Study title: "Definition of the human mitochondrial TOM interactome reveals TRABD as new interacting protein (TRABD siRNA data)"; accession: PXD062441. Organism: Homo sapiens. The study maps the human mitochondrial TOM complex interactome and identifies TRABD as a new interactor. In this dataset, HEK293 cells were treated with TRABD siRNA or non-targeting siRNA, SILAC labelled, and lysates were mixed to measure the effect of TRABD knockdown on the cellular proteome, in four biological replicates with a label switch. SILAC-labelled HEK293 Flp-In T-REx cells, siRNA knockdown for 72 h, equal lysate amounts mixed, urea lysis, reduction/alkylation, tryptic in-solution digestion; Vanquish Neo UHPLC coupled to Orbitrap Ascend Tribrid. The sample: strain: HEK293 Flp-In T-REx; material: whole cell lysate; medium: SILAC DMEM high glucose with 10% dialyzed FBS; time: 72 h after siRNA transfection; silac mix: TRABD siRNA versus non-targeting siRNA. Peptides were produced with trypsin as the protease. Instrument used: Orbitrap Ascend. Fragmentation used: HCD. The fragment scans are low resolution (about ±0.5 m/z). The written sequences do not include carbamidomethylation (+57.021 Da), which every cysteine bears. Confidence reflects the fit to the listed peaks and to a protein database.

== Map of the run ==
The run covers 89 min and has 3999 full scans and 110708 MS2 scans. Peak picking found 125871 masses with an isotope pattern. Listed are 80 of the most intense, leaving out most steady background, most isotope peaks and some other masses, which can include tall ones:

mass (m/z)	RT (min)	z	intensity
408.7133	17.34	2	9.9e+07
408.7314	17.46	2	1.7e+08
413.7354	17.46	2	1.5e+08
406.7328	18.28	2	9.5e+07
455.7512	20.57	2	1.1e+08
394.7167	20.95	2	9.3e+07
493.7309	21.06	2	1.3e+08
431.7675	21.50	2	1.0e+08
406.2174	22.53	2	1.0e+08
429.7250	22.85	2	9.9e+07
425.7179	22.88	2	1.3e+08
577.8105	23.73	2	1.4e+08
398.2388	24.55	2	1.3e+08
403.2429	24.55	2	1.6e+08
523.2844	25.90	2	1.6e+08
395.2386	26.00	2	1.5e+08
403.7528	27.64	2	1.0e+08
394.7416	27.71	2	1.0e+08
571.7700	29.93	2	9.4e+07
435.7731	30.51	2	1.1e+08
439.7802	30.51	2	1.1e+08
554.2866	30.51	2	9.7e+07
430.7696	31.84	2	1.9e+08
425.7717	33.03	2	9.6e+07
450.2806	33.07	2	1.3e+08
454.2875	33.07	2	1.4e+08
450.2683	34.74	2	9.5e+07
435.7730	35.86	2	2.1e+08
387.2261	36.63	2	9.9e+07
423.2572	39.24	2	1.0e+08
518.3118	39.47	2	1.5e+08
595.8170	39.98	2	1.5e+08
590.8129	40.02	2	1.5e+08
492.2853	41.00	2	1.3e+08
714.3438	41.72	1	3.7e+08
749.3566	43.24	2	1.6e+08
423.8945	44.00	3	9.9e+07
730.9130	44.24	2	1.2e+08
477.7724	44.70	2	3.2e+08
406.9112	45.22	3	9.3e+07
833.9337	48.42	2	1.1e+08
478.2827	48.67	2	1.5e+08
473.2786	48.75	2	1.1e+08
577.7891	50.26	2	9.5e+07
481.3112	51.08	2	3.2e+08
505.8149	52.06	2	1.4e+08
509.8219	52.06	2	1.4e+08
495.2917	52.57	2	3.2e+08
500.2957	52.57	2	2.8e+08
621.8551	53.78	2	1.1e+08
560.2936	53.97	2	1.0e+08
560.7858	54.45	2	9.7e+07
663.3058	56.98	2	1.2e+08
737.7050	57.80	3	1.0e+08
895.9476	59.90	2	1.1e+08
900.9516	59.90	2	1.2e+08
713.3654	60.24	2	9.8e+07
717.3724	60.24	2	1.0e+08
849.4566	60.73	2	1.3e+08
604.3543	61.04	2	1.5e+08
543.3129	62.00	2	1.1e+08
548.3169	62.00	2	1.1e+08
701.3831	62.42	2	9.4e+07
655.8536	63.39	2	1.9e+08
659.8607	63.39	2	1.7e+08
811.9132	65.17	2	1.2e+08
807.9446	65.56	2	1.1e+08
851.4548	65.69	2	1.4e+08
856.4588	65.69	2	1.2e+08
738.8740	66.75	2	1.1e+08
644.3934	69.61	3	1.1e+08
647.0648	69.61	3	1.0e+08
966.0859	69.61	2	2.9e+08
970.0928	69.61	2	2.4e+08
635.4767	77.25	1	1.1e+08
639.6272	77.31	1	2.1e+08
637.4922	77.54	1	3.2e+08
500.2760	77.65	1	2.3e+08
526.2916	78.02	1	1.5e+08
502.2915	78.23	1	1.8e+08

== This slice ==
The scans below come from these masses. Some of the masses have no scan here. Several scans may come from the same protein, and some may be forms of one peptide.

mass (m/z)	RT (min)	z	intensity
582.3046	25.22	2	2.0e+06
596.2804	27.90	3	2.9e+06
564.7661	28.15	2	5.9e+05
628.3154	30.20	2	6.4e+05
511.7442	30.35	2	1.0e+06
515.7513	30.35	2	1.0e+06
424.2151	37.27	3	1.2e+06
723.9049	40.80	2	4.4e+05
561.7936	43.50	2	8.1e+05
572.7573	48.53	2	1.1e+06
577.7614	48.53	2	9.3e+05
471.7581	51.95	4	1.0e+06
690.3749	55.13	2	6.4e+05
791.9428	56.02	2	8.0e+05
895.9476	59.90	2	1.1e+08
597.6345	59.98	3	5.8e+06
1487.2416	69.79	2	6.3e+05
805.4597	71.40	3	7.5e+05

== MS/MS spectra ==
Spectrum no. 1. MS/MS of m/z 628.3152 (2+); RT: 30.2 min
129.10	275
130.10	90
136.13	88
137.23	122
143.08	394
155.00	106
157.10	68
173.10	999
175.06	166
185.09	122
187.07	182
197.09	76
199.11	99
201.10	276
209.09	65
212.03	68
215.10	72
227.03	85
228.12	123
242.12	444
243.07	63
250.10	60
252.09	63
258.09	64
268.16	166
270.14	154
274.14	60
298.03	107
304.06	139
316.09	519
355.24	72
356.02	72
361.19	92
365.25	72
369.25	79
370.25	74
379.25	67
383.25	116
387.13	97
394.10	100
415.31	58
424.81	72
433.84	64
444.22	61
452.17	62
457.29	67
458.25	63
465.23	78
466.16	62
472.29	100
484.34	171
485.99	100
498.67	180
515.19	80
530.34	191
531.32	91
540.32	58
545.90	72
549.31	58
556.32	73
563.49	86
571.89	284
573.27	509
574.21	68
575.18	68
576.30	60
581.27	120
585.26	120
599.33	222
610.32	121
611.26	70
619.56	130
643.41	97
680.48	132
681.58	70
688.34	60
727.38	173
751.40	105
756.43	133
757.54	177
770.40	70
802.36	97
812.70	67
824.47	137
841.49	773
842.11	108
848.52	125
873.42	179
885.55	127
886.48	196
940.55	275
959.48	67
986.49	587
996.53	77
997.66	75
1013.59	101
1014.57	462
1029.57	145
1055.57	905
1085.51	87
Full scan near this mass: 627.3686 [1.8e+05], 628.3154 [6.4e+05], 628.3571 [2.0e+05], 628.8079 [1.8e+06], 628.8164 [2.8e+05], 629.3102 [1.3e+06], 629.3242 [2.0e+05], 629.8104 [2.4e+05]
Labelled peaks: 137.23 y1-H2O, 155.00 y1, 173.10 a2, 201.10 b2, 268.16 y2, 316.09 b3, 379.25 y3-H2O, 415.31 b4, 484.34 y4, 599.33 y5, 619.56 prec-H2O 2+, 727.38 y6, 841.49 y7, 940.55 y8, 1055.57 y9
Best match: SLDVNQDSELK(+8.01) - 99%
From: Protein S100-A13 (S100A13, Q99584)

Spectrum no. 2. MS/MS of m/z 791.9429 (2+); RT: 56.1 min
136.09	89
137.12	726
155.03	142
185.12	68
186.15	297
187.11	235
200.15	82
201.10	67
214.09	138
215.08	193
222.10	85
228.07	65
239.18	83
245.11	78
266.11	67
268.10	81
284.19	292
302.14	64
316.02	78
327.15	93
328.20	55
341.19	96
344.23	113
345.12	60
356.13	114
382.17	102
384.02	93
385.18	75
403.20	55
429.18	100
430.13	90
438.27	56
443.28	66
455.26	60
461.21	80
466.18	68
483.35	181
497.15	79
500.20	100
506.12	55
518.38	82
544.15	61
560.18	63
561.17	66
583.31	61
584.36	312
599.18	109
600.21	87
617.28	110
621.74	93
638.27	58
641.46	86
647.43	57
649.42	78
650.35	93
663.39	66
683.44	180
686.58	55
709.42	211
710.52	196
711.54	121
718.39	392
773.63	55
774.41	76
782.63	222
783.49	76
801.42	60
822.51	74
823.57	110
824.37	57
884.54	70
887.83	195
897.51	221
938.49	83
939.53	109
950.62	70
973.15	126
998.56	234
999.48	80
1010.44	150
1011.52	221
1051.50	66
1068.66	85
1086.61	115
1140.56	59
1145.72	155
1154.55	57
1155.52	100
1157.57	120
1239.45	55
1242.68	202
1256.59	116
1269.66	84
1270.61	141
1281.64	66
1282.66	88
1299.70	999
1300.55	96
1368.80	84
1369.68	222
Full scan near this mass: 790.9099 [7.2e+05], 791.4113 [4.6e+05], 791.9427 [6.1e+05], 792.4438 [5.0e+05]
Labelled peaks: 137.12 y1-H2O, 155.03 y1, 266.11 b2-H2O, 268.10 y2, 284.19 b2, 341.19 b3, 382.17 y3, 438.27 b4, 466.18 y4-NH3, 483.35 y4, 584.36 y5, 650.35 y12 2+, 683.44 y6, 718.39 y13 2+, 782.63 y7, 801.42 b7, 897.51 y8, 998.56 y9, 1145.72 y10, 1242.68 y11, 1281.64 y12-H2O, 1282.66 y12-NH3, 1299.70 y12, 1300.55 y12 isotope
Best match: FK(+8.01)GPFTDVVTTNLK(+8.01) - 99%
From: Vesicle-associated membrane protein-associated protein A (VAPA, Q9P0L0)

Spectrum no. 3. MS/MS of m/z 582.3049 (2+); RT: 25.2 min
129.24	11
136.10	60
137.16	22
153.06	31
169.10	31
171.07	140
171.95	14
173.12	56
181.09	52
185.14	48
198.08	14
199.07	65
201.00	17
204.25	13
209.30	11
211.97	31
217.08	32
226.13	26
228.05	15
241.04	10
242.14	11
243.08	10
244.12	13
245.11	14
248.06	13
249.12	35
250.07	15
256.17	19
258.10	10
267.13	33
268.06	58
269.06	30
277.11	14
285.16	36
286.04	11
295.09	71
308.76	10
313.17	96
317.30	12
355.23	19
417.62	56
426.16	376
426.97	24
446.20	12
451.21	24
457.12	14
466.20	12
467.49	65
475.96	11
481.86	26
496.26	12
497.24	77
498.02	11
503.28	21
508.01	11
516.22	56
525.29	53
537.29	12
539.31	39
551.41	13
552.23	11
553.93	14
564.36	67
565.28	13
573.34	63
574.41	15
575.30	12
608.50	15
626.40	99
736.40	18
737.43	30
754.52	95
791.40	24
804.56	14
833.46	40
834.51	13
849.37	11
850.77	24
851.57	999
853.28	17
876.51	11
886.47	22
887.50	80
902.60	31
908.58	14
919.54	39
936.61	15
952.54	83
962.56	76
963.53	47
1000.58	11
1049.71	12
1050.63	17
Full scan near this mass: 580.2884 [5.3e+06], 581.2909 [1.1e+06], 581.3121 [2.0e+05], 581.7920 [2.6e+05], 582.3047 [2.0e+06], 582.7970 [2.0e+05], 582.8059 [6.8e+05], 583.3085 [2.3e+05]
Labelled peaks: 185.14 y1, 211.97 b3, 285.16 a4, 313.17 y2 or b4, 426.16 y3, 426.97 y3 isotope, 497.24 y4, 525.29 y9 2+, 573.34 prec-H2O 2+, 626.40 y5, 737.43 y6-NH3, 754.52 y6, 851.57 y7, 952.54 y8, 962.56 b10-NH3, 963.53 b10-NH3 isotope
Best match: GGPTPQEAIQR(+10.01) - 99%
From: Charged multivesicular body protein 4b (CHMP4B, Q9H444)

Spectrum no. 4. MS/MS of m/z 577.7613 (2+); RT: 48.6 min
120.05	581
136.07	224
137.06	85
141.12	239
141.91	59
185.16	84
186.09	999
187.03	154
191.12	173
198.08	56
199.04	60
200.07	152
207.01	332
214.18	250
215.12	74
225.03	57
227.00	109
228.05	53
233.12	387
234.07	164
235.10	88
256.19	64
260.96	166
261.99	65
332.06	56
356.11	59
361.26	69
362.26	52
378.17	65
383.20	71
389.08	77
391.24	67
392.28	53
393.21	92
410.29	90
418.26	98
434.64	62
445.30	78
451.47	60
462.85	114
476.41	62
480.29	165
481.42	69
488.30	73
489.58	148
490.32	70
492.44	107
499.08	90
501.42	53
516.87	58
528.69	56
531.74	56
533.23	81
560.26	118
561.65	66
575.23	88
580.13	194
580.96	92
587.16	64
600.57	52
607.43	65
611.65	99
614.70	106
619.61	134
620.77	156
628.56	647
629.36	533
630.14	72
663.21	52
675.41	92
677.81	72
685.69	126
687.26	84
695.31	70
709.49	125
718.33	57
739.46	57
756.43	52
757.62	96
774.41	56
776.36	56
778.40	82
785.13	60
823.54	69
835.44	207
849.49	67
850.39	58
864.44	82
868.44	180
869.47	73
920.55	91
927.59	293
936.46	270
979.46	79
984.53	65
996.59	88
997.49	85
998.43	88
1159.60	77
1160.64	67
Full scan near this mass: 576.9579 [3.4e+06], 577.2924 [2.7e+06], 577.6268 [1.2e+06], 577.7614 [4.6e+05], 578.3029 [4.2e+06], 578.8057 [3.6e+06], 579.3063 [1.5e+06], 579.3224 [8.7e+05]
Labelled peaks: 120.05 Imm-F, 185.16 y1, 191.12 a2, 332.06 y2, 418.26 y6 2+, 445.30 y3, 480.29 b4, 481.42 b4 isotope, 560.26 y4, 675.41 y5, 823.54 b7, 835.44 y6, 936.46 y7
Best match: AFTCDDLFR(+10.01) - 85%
From: N-alpha-acetyltransferase 20 (NAA20, P61599)

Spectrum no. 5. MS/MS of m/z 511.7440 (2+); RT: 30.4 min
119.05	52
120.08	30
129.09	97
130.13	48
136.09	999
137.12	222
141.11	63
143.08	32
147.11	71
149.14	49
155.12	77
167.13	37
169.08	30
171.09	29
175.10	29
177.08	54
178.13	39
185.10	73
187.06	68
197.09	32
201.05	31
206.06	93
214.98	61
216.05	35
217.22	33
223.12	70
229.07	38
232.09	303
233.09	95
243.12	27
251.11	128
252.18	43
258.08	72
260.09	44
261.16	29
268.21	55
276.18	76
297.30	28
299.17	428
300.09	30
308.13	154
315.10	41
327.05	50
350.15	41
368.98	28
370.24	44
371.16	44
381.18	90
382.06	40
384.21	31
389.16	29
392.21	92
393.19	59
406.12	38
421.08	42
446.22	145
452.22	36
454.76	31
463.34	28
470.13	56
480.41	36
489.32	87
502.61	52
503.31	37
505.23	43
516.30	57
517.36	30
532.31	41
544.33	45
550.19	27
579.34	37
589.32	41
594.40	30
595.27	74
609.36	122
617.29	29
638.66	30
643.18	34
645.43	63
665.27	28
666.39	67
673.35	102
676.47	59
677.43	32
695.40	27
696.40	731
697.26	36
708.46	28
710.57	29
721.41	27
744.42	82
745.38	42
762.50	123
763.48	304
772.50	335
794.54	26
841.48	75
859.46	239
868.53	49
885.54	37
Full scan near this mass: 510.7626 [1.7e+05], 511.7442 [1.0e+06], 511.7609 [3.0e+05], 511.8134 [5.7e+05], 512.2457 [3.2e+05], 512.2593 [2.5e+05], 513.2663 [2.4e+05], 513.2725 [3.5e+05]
Labelled peaks: 129.09 y1-H2O, 147.11 y1, 276.18 y2, 299.17 a2, 446.22 y4, 609.36 y5, 696.40 y6, 697.26 y6 isotope, 841.48 y7-H2O, 859.46 y7
Best match: YYSYGLEK - 99%
From: La-related protein 1 (LARP1, Q6PKG0)

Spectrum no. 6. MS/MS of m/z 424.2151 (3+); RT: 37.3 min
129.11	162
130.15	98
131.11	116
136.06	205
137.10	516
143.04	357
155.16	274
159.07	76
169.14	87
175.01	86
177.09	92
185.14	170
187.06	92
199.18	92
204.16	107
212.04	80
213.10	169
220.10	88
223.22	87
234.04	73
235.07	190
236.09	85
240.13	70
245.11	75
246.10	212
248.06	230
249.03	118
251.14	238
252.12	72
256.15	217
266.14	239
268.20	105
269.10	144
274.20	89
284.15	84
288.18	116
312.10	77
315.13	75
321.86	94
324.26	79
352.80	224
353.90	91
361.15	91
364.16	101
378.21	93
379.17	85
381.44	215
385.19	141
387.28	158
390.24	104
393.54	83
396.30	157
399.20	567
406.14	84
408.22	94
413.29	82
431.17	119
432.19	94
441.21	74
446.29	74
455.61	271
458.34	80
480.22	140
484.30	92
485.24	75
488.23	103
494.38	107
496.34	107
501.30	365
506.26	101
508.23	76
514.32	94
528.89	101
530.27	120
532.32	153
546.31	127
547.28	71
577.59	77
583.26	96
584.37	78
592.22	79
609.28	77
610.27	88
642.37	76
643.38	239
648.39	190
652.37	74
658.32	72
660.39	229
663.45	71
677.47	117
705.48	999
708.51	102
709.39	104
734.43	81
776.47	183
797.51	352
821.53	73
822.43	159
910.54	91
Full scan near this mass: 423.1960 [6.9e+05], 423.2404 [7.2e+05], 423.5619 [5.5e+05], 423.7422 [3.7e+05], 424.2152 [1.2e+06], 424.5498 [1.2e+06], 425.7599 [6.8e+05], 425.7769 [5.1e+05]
Labelled peaks: 137.10 y1-H2O, 143.04 y2 2+, 155.16 y1, 220.10 a2, 248.06 b2, 284.15 y2, 361.15 b3, 385.19 y3, 399.20 y6 2+, 446.29 a4, 494.38 b8 2+, 532.32 y4, 592.22 y9 2+, 642.37 y5-H2O, 660.39 y5, 797.51 y6, 910.54 y7
Best match: SCLLHQFTEK(+8.01) - 99%
From: Ras-related protein Rab-14 (RAB14, P61106)

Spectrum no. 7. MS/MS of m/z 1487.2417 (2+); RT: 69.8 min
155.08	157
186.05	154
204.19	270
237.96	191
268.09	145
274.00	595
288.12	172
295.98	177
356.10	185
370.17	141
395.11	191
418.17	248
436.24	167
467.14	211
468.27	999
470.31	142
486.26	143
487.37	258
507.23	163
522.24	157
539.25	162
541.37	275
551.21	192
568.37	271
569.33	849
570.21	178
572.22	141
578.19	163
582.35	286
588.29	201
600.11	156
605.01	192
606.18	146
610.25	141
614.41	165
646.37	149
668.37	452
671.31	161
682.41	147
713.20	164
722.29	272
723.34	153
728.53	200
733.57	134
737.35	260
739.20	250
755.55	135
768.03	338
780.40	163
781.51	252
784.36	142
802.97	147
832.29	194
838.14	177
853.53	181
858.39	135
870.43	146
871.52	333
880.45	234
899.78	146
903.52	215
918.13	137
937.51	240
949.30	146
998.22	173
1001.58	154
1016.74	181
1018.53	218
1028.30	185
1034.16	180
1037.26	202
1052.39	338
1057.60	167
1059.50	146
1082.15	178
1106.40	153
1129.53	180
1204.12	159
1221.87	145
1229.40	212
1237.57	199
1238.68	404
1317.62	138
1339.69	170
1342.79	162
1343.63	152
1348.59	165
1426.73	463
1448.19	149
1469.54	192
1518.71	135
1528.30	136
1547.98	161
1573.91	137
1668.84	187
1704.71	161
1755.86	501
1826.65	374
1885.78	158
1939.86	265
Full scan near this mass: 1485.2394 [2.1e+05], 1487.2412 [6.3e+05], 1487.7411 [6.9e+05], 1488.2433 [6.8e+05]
Labelled peaks: 155.08 y1, 468.27 y4, 541.37 b5, 569.33 y5, 570.21 y5 isotope, 668.37 y6, 713.20 b7, 781.51 y7, 784.36 b8, 871.52 b9, 880.45 y8, 937.51 y9, 1052.39 y10 or y19 2+, 1129.53 b11-H2O, 1238.68 y11, 1339.69 y12, 1426.73 y13, 1668.84 y15, 1755.86 y16, 1939.86 y18
Best match: ILGQEGDASYLASEISTWDGVIVTPSEK(+8.01) - 99%
From: Interleukin enhancer-binding factor 2 (ILF2, Q12905)

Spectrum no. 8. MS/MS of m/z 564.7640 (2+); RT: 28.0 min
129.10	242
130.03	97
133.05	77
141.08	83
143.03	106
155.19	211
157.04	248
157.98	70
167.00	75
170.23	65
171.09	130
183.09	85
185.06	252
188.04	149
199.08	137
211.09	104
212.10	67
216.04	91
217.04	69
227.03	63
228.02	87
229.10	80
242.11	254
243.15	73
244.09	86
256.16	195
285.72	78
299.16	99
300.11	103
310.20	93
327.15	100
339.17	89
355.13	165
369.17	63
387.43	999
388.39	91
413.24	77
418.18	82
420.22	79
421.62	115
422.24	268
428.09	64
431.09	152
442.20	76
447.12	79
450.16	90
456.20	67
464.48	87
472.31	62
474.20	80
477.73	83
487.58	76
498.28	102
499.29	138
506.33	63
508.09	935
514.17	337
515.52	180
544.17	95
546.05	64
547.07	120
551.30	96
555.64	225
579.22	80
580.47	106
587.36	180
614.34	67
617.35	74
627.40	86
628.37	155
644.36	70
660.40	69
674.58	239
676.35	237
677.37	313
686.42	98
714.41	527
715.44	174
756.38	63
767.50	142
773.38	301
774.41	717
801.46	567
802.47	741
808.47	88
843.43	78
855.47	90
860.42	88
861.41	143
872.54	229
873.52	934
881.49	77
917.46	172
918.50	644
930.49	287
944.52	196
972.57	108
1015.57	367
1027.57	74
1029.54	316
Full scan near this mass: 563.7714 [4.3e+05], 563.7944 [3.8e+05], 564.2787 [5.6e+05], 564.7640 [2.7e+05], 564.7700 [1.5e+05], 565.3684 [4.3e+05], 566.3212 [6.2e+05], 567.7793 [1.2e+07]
Labelled peaks: 171.09 a2, 185.06 y1, 199.08 b2, 300.11 a3, 310.20 b3-H2O, 456.20 y3-H2O, 474.20 y3, 514.17 y8 2+, 587.36 y4, 686.42 y5, 801.46 y6, 930.49 y7, 944.52 b8, 1027.57 y8
Best match: TPEDVICER(+10.01) - 90%
From: Ankyrin repeat and LEM domain-containing protein 2 (ANKLE2, Q86XL3)

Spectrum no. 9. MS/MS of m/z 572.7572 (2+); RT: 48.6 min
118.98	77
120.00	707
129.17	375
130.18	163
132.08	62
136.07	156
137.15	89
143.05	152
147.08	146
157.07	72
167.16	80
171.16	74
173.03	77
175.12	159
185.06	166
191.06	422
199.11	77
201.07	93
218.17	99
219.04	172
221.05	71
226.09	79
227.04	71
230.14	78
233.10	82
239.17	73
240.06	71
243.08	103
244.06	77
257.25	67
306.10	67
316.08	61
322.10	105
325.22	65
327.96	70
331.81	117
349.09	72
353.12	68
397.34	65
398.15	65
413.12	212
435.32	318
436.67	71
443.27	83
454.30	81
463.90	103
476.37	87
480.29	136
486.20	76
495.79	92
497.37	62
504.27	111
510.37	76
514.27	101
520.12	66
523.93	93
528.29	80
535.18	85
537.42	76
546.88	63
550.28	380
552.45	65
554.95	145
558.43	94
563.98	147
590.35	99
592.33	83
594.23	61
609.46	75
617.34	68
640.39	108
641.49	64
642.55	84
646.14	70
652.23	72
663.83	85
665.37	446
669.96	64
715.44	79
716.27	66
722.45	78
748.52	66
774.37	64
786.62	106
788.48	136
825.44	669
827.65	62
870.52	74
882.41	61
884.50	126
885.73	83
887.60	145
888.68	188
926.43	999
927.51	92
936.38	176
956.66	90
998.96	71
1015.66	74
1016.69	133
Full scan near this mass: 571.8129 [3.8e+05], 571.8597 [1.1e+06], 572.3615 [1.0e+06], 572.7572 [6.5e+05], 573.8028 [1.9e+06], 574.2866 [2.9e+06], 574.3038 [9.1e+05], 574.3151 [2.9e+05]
Against scan 4, this peptide measures about 10.01 Da lighter. The peaks in common include that scan's b4. Moved by the same mass: that scan's y1 to 175.12, y2 to 322.10, y3 to 435.32, y4 to 550.28, y5 to 665.37.
Labelled peaks: 120.00 Imm-F, 157.07 y1-H2O, 175.12 y1, 191.06 a2, 201.07 b2-H2O, 219.04 b2, 322.10 y2, 435.32 y3, 463.90 y7 2+, 480.29 b4, 550.28 y4, 563.98 prec-H2O 2+, 665.37 y5, 825.44 y6, 926.43 y7, 927.51 y7 isotope
Best match: AFTCDDLFR - 99%
From: N-alpha-acetyltransferase 20 (NAA20, P61599)

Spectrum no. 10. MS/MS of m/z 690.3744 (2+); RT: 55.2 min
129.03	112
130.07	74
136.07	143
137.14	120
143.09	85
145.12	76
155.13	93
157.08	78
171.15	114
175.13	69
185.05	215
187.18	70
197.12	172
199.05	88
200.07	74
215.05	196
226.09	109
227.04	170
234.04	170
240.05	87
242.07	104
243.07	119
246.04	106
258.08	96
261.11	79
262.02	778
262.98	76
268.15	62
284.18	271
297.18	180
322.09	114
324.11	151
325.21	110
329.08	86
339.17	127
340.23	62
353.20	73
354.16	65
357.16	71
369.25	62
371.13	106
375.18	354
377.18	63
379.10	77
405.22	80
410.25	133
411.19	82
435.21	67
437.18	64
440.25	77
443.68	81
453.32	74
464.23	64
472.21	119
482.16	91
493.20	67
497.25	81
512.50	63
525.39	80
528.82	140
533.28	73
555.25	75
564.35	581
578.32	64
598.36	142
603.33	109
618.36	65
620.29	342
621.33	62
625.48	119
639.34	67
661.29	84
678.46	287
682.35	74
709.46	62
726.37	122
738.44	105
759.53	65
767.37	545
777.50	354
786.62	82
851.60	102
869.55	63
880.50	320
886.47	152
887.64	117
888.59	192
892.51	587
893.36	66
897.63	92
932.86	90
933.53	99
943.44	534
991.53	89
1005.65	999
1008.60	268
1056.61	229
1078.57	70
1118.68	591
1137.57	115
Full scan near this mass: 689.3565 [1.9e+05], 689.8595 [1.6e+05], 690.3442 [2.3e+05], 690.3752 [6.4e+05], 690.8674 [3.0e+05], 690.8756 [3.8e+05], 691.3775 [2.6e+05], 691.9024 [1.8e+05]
Labelled peaks: 155.13 y1, 234.04 a2, 262.02 b2, 268.15 y2, 339.17 y3, 357.16 b3-H2O, 375.18 b3, 564.35 y5, 603.33 b5, 678.46 y6, 759.53 y7-H2O, 777.50 y7, 892.51 y8, 893.36 y8 isotope, 1005.65 y9, 1118.68 y10
Best match: TCILDVNPQALK(+8.01) - 99%
From: Protein PALS2 (PALS2, Q9NZW5)

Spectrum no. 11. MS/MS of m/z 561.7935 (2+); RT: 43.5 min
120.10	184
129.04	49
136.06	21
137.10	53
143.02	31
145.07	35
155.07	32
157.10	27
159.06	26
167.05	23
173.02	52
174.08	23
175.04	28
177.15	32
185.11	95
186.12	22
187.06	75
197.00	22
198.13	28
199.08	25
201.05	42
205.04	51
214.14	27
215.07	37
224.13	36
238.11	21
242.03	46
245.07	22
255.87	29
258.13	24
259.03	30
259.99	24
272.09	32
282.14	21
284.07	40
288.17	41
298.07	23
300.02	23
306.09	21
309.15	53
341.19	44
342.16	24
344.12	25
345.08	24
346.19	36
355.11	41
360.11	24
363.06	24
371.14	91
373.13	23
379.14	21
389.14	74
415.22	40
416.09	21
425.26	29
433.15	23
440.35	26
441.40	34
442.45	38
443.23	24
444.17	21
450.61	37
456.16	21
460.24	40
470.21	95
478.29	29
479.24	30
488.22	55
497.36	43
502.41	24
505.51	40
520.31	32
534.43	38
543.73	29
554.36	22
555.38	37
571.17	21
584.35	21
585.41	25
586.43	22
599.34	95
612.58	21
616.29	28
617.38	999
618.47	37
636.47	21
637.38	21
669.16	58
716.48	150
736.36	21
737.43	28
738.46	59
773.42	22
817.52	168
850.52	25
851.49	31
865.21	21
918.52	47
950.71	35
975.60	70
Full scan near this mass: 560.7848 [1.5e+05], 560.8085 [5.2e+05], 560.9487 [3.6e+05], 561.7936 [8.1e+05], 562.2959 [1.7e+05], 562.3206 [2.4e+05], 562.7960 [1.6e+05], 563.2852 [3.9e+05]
Labelled peaks: 177.15 a2, 185.11 y1, 288.17 b3-H2O, 520.31 y4, 585.41 b6-H2O, 599.34 y5-H2O, 617.38 y5, 618.47 y5 isotope, 716.48 y6, 817.52 y7, 851.49 b8, 918.52 y8, 975.60 y9
Best match: FGTTVPFTSR(+10.01) - 99%
From: Protein PALS2 (PALS2, Q9NZW5)

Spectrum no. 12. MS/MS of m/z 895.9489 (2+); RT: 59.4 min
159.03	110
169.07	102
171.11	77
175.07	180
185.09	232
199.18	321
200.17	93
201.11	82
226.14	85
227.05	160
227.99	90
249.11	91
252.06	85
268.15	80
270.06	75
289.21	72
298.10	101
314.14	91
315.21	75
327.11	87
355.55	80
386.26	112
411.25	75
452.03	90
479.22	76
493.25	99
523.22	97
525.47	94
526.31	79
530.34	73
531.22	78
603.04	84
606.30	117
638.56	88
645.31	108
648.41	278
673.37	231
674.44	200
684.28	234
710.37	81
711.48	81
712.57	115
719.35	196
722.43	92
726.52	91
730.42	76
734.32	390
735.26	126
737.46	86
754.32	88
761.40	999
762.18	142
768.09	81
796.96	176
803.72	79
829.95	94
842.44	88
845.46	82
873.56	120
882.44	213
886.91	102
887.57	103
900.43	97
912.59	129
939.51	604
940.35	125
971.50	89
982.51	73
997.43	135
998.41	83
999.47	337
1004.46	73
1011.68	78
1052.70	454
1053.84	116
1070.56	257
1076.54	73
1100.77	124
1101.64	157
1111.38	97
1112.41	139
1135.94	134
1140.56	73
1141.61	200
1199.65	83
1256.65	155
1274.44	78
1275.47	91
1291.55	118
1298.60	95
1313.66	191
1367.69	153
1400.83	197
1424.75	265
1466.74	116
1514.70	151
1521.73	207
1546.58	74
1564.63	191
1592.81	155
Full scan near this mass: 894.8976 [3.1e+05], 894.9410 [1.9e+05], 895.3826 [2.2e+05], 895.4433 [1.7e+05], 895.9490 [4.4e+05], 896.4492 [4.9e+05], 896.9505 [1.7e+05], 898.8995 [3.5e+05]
Labelled peaks: 159.03 Imm-W, 171.11 a2, 185.09 y1, 199.18 b2, 252.06 b3-H2O, 270.06 b3, 298.10 y2, 411.25 y3, 493.25 a6, 726.52 y5, 761.40 y14 2+, 796.96 y15 2+, 845.46 y16 2+, 886.91 prec-H2O 2+, 912.59 y7, 982.51 y8-NH3, 999.47 y8, 1070.56 y9, 1141.61 y10, 1367.69 y12, 1424.75 y13, 1521.73 y14, 1592.81 y15
Best match: TPAPGPEAASGEWELLR(+10.01) - 99%
From: Separin (ESPL1, Q14674)

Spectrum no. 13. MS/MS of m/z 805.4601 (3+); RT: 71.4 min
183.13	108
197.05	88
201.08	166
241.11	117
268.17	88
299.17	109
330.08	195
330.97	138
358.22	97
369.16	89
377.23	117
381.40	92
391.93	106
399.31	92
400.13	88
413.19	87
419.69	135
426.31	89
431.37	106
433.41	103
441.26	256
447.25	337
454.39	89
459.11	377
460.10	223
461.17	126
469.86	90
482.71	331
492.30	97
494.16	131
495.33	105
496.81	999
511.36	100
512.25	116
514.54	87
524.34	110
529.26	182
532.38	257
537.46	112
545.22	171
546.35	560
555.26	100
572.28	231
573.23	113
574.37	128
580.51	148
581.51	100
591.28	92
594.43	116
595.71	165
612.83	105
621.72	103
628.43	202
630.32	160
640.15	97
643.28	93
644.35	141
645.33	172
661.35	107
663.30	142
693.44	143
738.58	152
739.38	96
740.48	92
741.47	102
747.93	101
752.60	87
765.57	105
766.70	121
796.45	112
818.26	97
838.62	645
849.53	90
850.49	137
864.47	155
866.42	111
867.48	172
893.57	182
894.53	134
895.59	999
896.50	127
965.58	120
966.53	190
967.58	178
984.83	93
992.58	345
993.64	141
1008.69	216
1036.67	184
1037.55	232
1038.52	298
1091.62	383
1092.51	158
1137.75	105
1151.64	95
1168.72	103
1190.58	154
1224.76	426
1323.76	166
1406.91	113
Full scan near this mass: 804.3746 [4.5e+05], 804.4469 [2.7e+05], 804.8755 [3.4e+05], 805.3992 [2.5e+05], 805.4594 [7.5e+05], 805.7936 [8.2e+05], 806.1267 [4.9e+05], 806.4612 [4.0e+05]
Labelled peaks: 496.81 b9 2+, 511.36 y4-H2O, 529.26 y4, 546.35 b10 2+, 594.43 b5, 612.83 y11 2+, 628.43 y5, 693.44 b6, 741.47 y6, 838.62 y7, 864.47 b8, 895.59 y8, 896.50 y8 isotope, 992.58 b9, 993.64 b9 isotope, 1008.69 y9, 1091.62 b10, 1092.51 b10 isotope, 1137.75 y10, 1224.76 y11, 1323.76 y12
Best match: VPFIHVGNQVVSELGPIVQFVK(+8.01) - 99%
From: Metaxin-2 (MTX2, O75431)

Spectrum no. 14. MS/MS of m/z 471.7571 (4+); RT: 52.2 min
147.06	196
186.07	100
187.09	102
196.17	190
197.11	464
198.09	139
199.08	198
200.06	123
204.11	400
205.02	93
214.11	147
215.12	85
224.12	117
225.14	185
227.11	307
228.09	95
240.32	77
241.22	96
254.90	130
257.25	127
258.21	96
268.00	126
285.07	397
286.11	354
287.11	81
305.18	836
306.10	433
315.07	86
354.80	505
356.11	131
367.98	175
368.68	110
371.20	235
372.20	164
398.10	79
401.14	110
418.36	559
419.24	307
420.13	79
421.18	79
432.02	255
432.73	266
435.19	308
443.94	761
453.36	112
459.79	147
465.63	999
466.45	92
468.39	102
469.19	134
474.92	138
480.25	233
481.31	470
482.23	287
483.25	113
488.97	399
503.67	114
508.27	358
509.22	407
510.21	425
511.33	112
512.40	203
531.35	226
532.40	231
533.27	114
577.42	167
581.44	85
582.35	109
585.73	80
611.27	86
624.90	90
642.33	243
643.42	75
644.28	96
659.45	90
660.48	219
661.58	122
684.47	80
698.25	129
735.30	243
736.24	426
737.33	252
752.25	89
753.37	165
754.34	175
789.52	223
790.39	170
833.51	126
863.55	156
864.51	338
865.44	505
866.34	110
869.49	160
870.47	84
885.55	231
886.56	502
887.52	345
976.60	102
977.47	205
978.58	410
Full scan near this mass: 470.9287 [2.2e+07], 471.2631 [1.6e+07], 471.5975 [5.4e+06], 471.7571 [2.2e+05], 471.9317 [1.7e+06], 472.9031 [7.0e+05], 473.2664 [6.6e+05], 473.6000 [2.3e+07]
Labelled peaks: 147.06 y1, 488.97 y9 2+, 735.30 y7, 736.24 b6, 737.33 b6 isotope, 863.55 y8, 864.51 y16 2+, 869.49 b16 2+, 976.60 y9
Best match: RM(+15.99)ETTTTALKTTTTALK - 75%
From: Mucin-16 (MUC16, Q8WXI7), if the peptide is right

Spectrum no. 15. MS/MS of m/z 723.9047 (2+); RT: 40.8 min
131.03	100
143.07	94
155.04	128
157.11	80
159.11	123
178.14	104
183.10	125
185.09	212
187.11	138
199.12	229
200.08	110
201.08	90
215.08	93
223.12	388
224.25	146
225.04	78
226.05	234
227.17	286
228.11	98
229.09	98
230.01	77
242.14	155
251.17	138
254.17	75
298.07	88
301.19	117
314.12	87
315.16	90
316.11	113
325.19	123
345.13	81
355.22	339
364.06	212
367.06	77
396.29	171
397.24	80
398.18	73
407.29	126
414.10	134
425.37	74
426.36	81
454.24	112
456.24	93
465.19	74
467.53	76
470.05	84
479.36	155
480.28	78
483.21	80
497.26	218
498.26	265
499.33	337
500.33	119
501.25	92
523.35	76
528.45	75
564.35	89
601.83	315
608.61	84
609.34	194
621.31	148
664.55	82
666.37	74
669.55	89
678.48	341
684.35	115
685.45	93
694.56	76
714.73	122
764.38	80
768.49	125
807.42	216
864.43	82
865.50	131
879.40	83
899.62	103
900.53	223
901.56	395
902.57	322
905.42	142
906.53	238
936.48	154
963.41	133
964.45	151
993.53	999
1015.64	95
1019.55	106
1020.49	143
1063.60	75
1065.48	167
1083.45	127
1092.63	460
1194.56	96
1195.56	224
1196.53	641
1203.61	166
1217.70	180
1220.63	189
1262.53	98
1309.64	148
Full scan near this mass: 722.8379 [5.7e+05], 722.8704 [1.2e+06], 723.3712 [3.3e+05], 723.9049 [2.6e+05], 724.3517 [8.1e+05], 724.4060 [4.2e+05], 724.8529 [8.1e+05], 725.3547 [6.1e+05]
Labelled peaks: 155.04 y1, 199.12 a2, 226.05 y2, 227.17 b2, 325.19 y3, 355.22 b3, 396.29 y4, 426.36 a4, 454.24 b4, 483.21 a5, 497.26 y10 2+, 601.83 y12-H2O 2+, 621.31 y6, 678.48 y7, 807.42 y8, 905.42 b9-H2O, 936.48 y9, 993.53 y10, 1092.63 y11, 1203.61 b12-H2O or y12-NH3, 1220.63 y12
Best match: LLQVGEEGPQAVAK(+8.01) - 99%
From: Separin (ESPL1, Q14674)

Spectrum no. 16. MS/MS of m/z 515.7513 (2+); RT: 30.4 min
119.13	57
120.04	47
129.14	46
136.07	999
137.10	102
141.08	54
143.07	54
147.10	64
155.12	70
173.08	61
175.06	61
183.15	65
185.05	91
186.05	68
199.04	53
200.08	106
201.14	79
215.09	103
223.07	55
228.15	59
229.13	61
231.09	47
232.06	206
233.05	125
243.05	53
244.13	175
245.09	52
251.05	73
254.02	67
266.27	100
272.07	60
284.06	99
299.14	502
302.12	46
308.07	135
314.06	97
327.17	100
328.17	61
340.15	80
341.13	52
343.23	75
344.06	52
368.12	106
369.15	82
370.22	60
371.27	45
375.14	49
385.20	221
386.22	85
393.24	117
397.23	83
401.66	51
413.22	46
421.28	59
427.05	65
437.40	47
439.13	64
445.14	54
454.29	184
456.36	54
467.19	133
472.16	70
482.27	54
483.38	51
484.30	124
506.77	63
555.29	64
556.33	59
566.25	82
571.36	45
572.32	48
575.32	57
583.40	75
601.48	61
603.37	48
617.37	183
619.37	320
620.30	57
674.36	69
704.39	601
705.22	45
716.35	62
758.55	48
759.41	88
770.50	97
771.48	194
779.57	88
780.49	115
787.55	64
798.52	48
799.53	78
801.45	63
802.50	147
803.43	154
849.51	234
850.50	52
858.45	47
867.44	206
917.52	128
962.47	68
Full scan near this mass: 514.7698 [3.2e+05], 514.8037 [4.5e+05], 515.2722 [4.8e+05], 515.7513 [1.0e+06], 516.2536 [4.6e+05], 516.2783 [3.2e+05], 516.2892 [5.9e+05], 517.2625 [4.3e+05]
Relative to scan 5, this peptide measures about 8.01 Da heavier. Shifted by that mass: scan 5's y1 to 155.12, y2 to 284.06, y4 to 454.29, y5 to 617.37, y6 to 704.39.
Labelled peaks: 155.12 y1, 266.27 y2-H2O, 284.06 y2, 299.14 a2, 327.17 b2, 397.23 y3, 454.29 y4, 617.37 y5, 704.39 y6, 705.22 y6 isotope, 849.51 y7-H2O, 858.45 b7-H2O, 867.44 y7
Best match: YYSYGLEK(+8.01) - 99%
From: La-related protein 1 (LARP1, Q6PKG0)

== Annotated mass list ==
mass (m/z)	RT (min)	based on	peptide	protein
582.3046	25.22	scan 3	GGPTPQEAIQR(+10.01)	CHMP4B
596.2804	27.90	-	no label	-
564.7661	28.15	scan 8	TPEDVICER(+10.01)	ANKLE2
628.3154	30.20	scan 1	SLDVNQDSELK(+8.01)	S100A13
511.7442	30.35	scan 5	YYSYGLEK	LARP1
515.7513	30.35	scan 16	YYSYGLEK(+8.01)	LARP1
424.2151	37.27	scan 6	SCLLHQFTEK(+8.01)	RAB14
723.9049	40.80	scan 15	LLQVGEEGPQAVAK(+8.01)	ESPL1
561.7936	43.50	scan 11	FGTTVPFTSR(+10.01)	PALS2
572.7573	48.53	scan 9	AFTCDDLFR	NAA20
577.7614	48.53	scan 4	AFTCDDLFR(+10.01)	NAA20
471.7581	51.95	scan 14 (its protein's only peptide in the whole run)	RM(+15.99)ETTTTALKTTTTALK (uncertain)	MUC16, if the peptide is right (rests on one peptide)
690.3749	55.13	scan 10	TCILDVNPQALK(+8.01)	PALS2
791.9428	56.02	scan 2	FK(+8.01)GPFTDVVTTNLK(+8.01)	VAPA
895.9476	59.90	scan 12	TPAPGPEAASGEWELLR(+10.01)	ESPL1
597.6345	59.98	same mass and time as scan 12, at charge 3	TPAPGPEAASGEWELLR(+10.01)	ESPL1
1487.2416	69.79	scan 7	ILGQEGDASYLASEISTWDGVIVTPSEK(+8.01)	ILF2
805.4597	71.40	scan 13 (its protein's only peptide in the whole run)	VPFIHVGNQVVSELGPIVQFVK(+8.01)	MTX2 (rests on one peptide)

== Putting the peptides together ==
- Scans 10 and 11: 2 peptides of Protein PALS2 (PALS2, Q9NZW5). These scans cover residues 366-375 and 431-442 of its 540 residues.
- Scans 12 and 15: 2 peptides of Separin (ESPL1, Q14674). These scans cover residues 300-313 and 1519-1535 of its 2120 residues.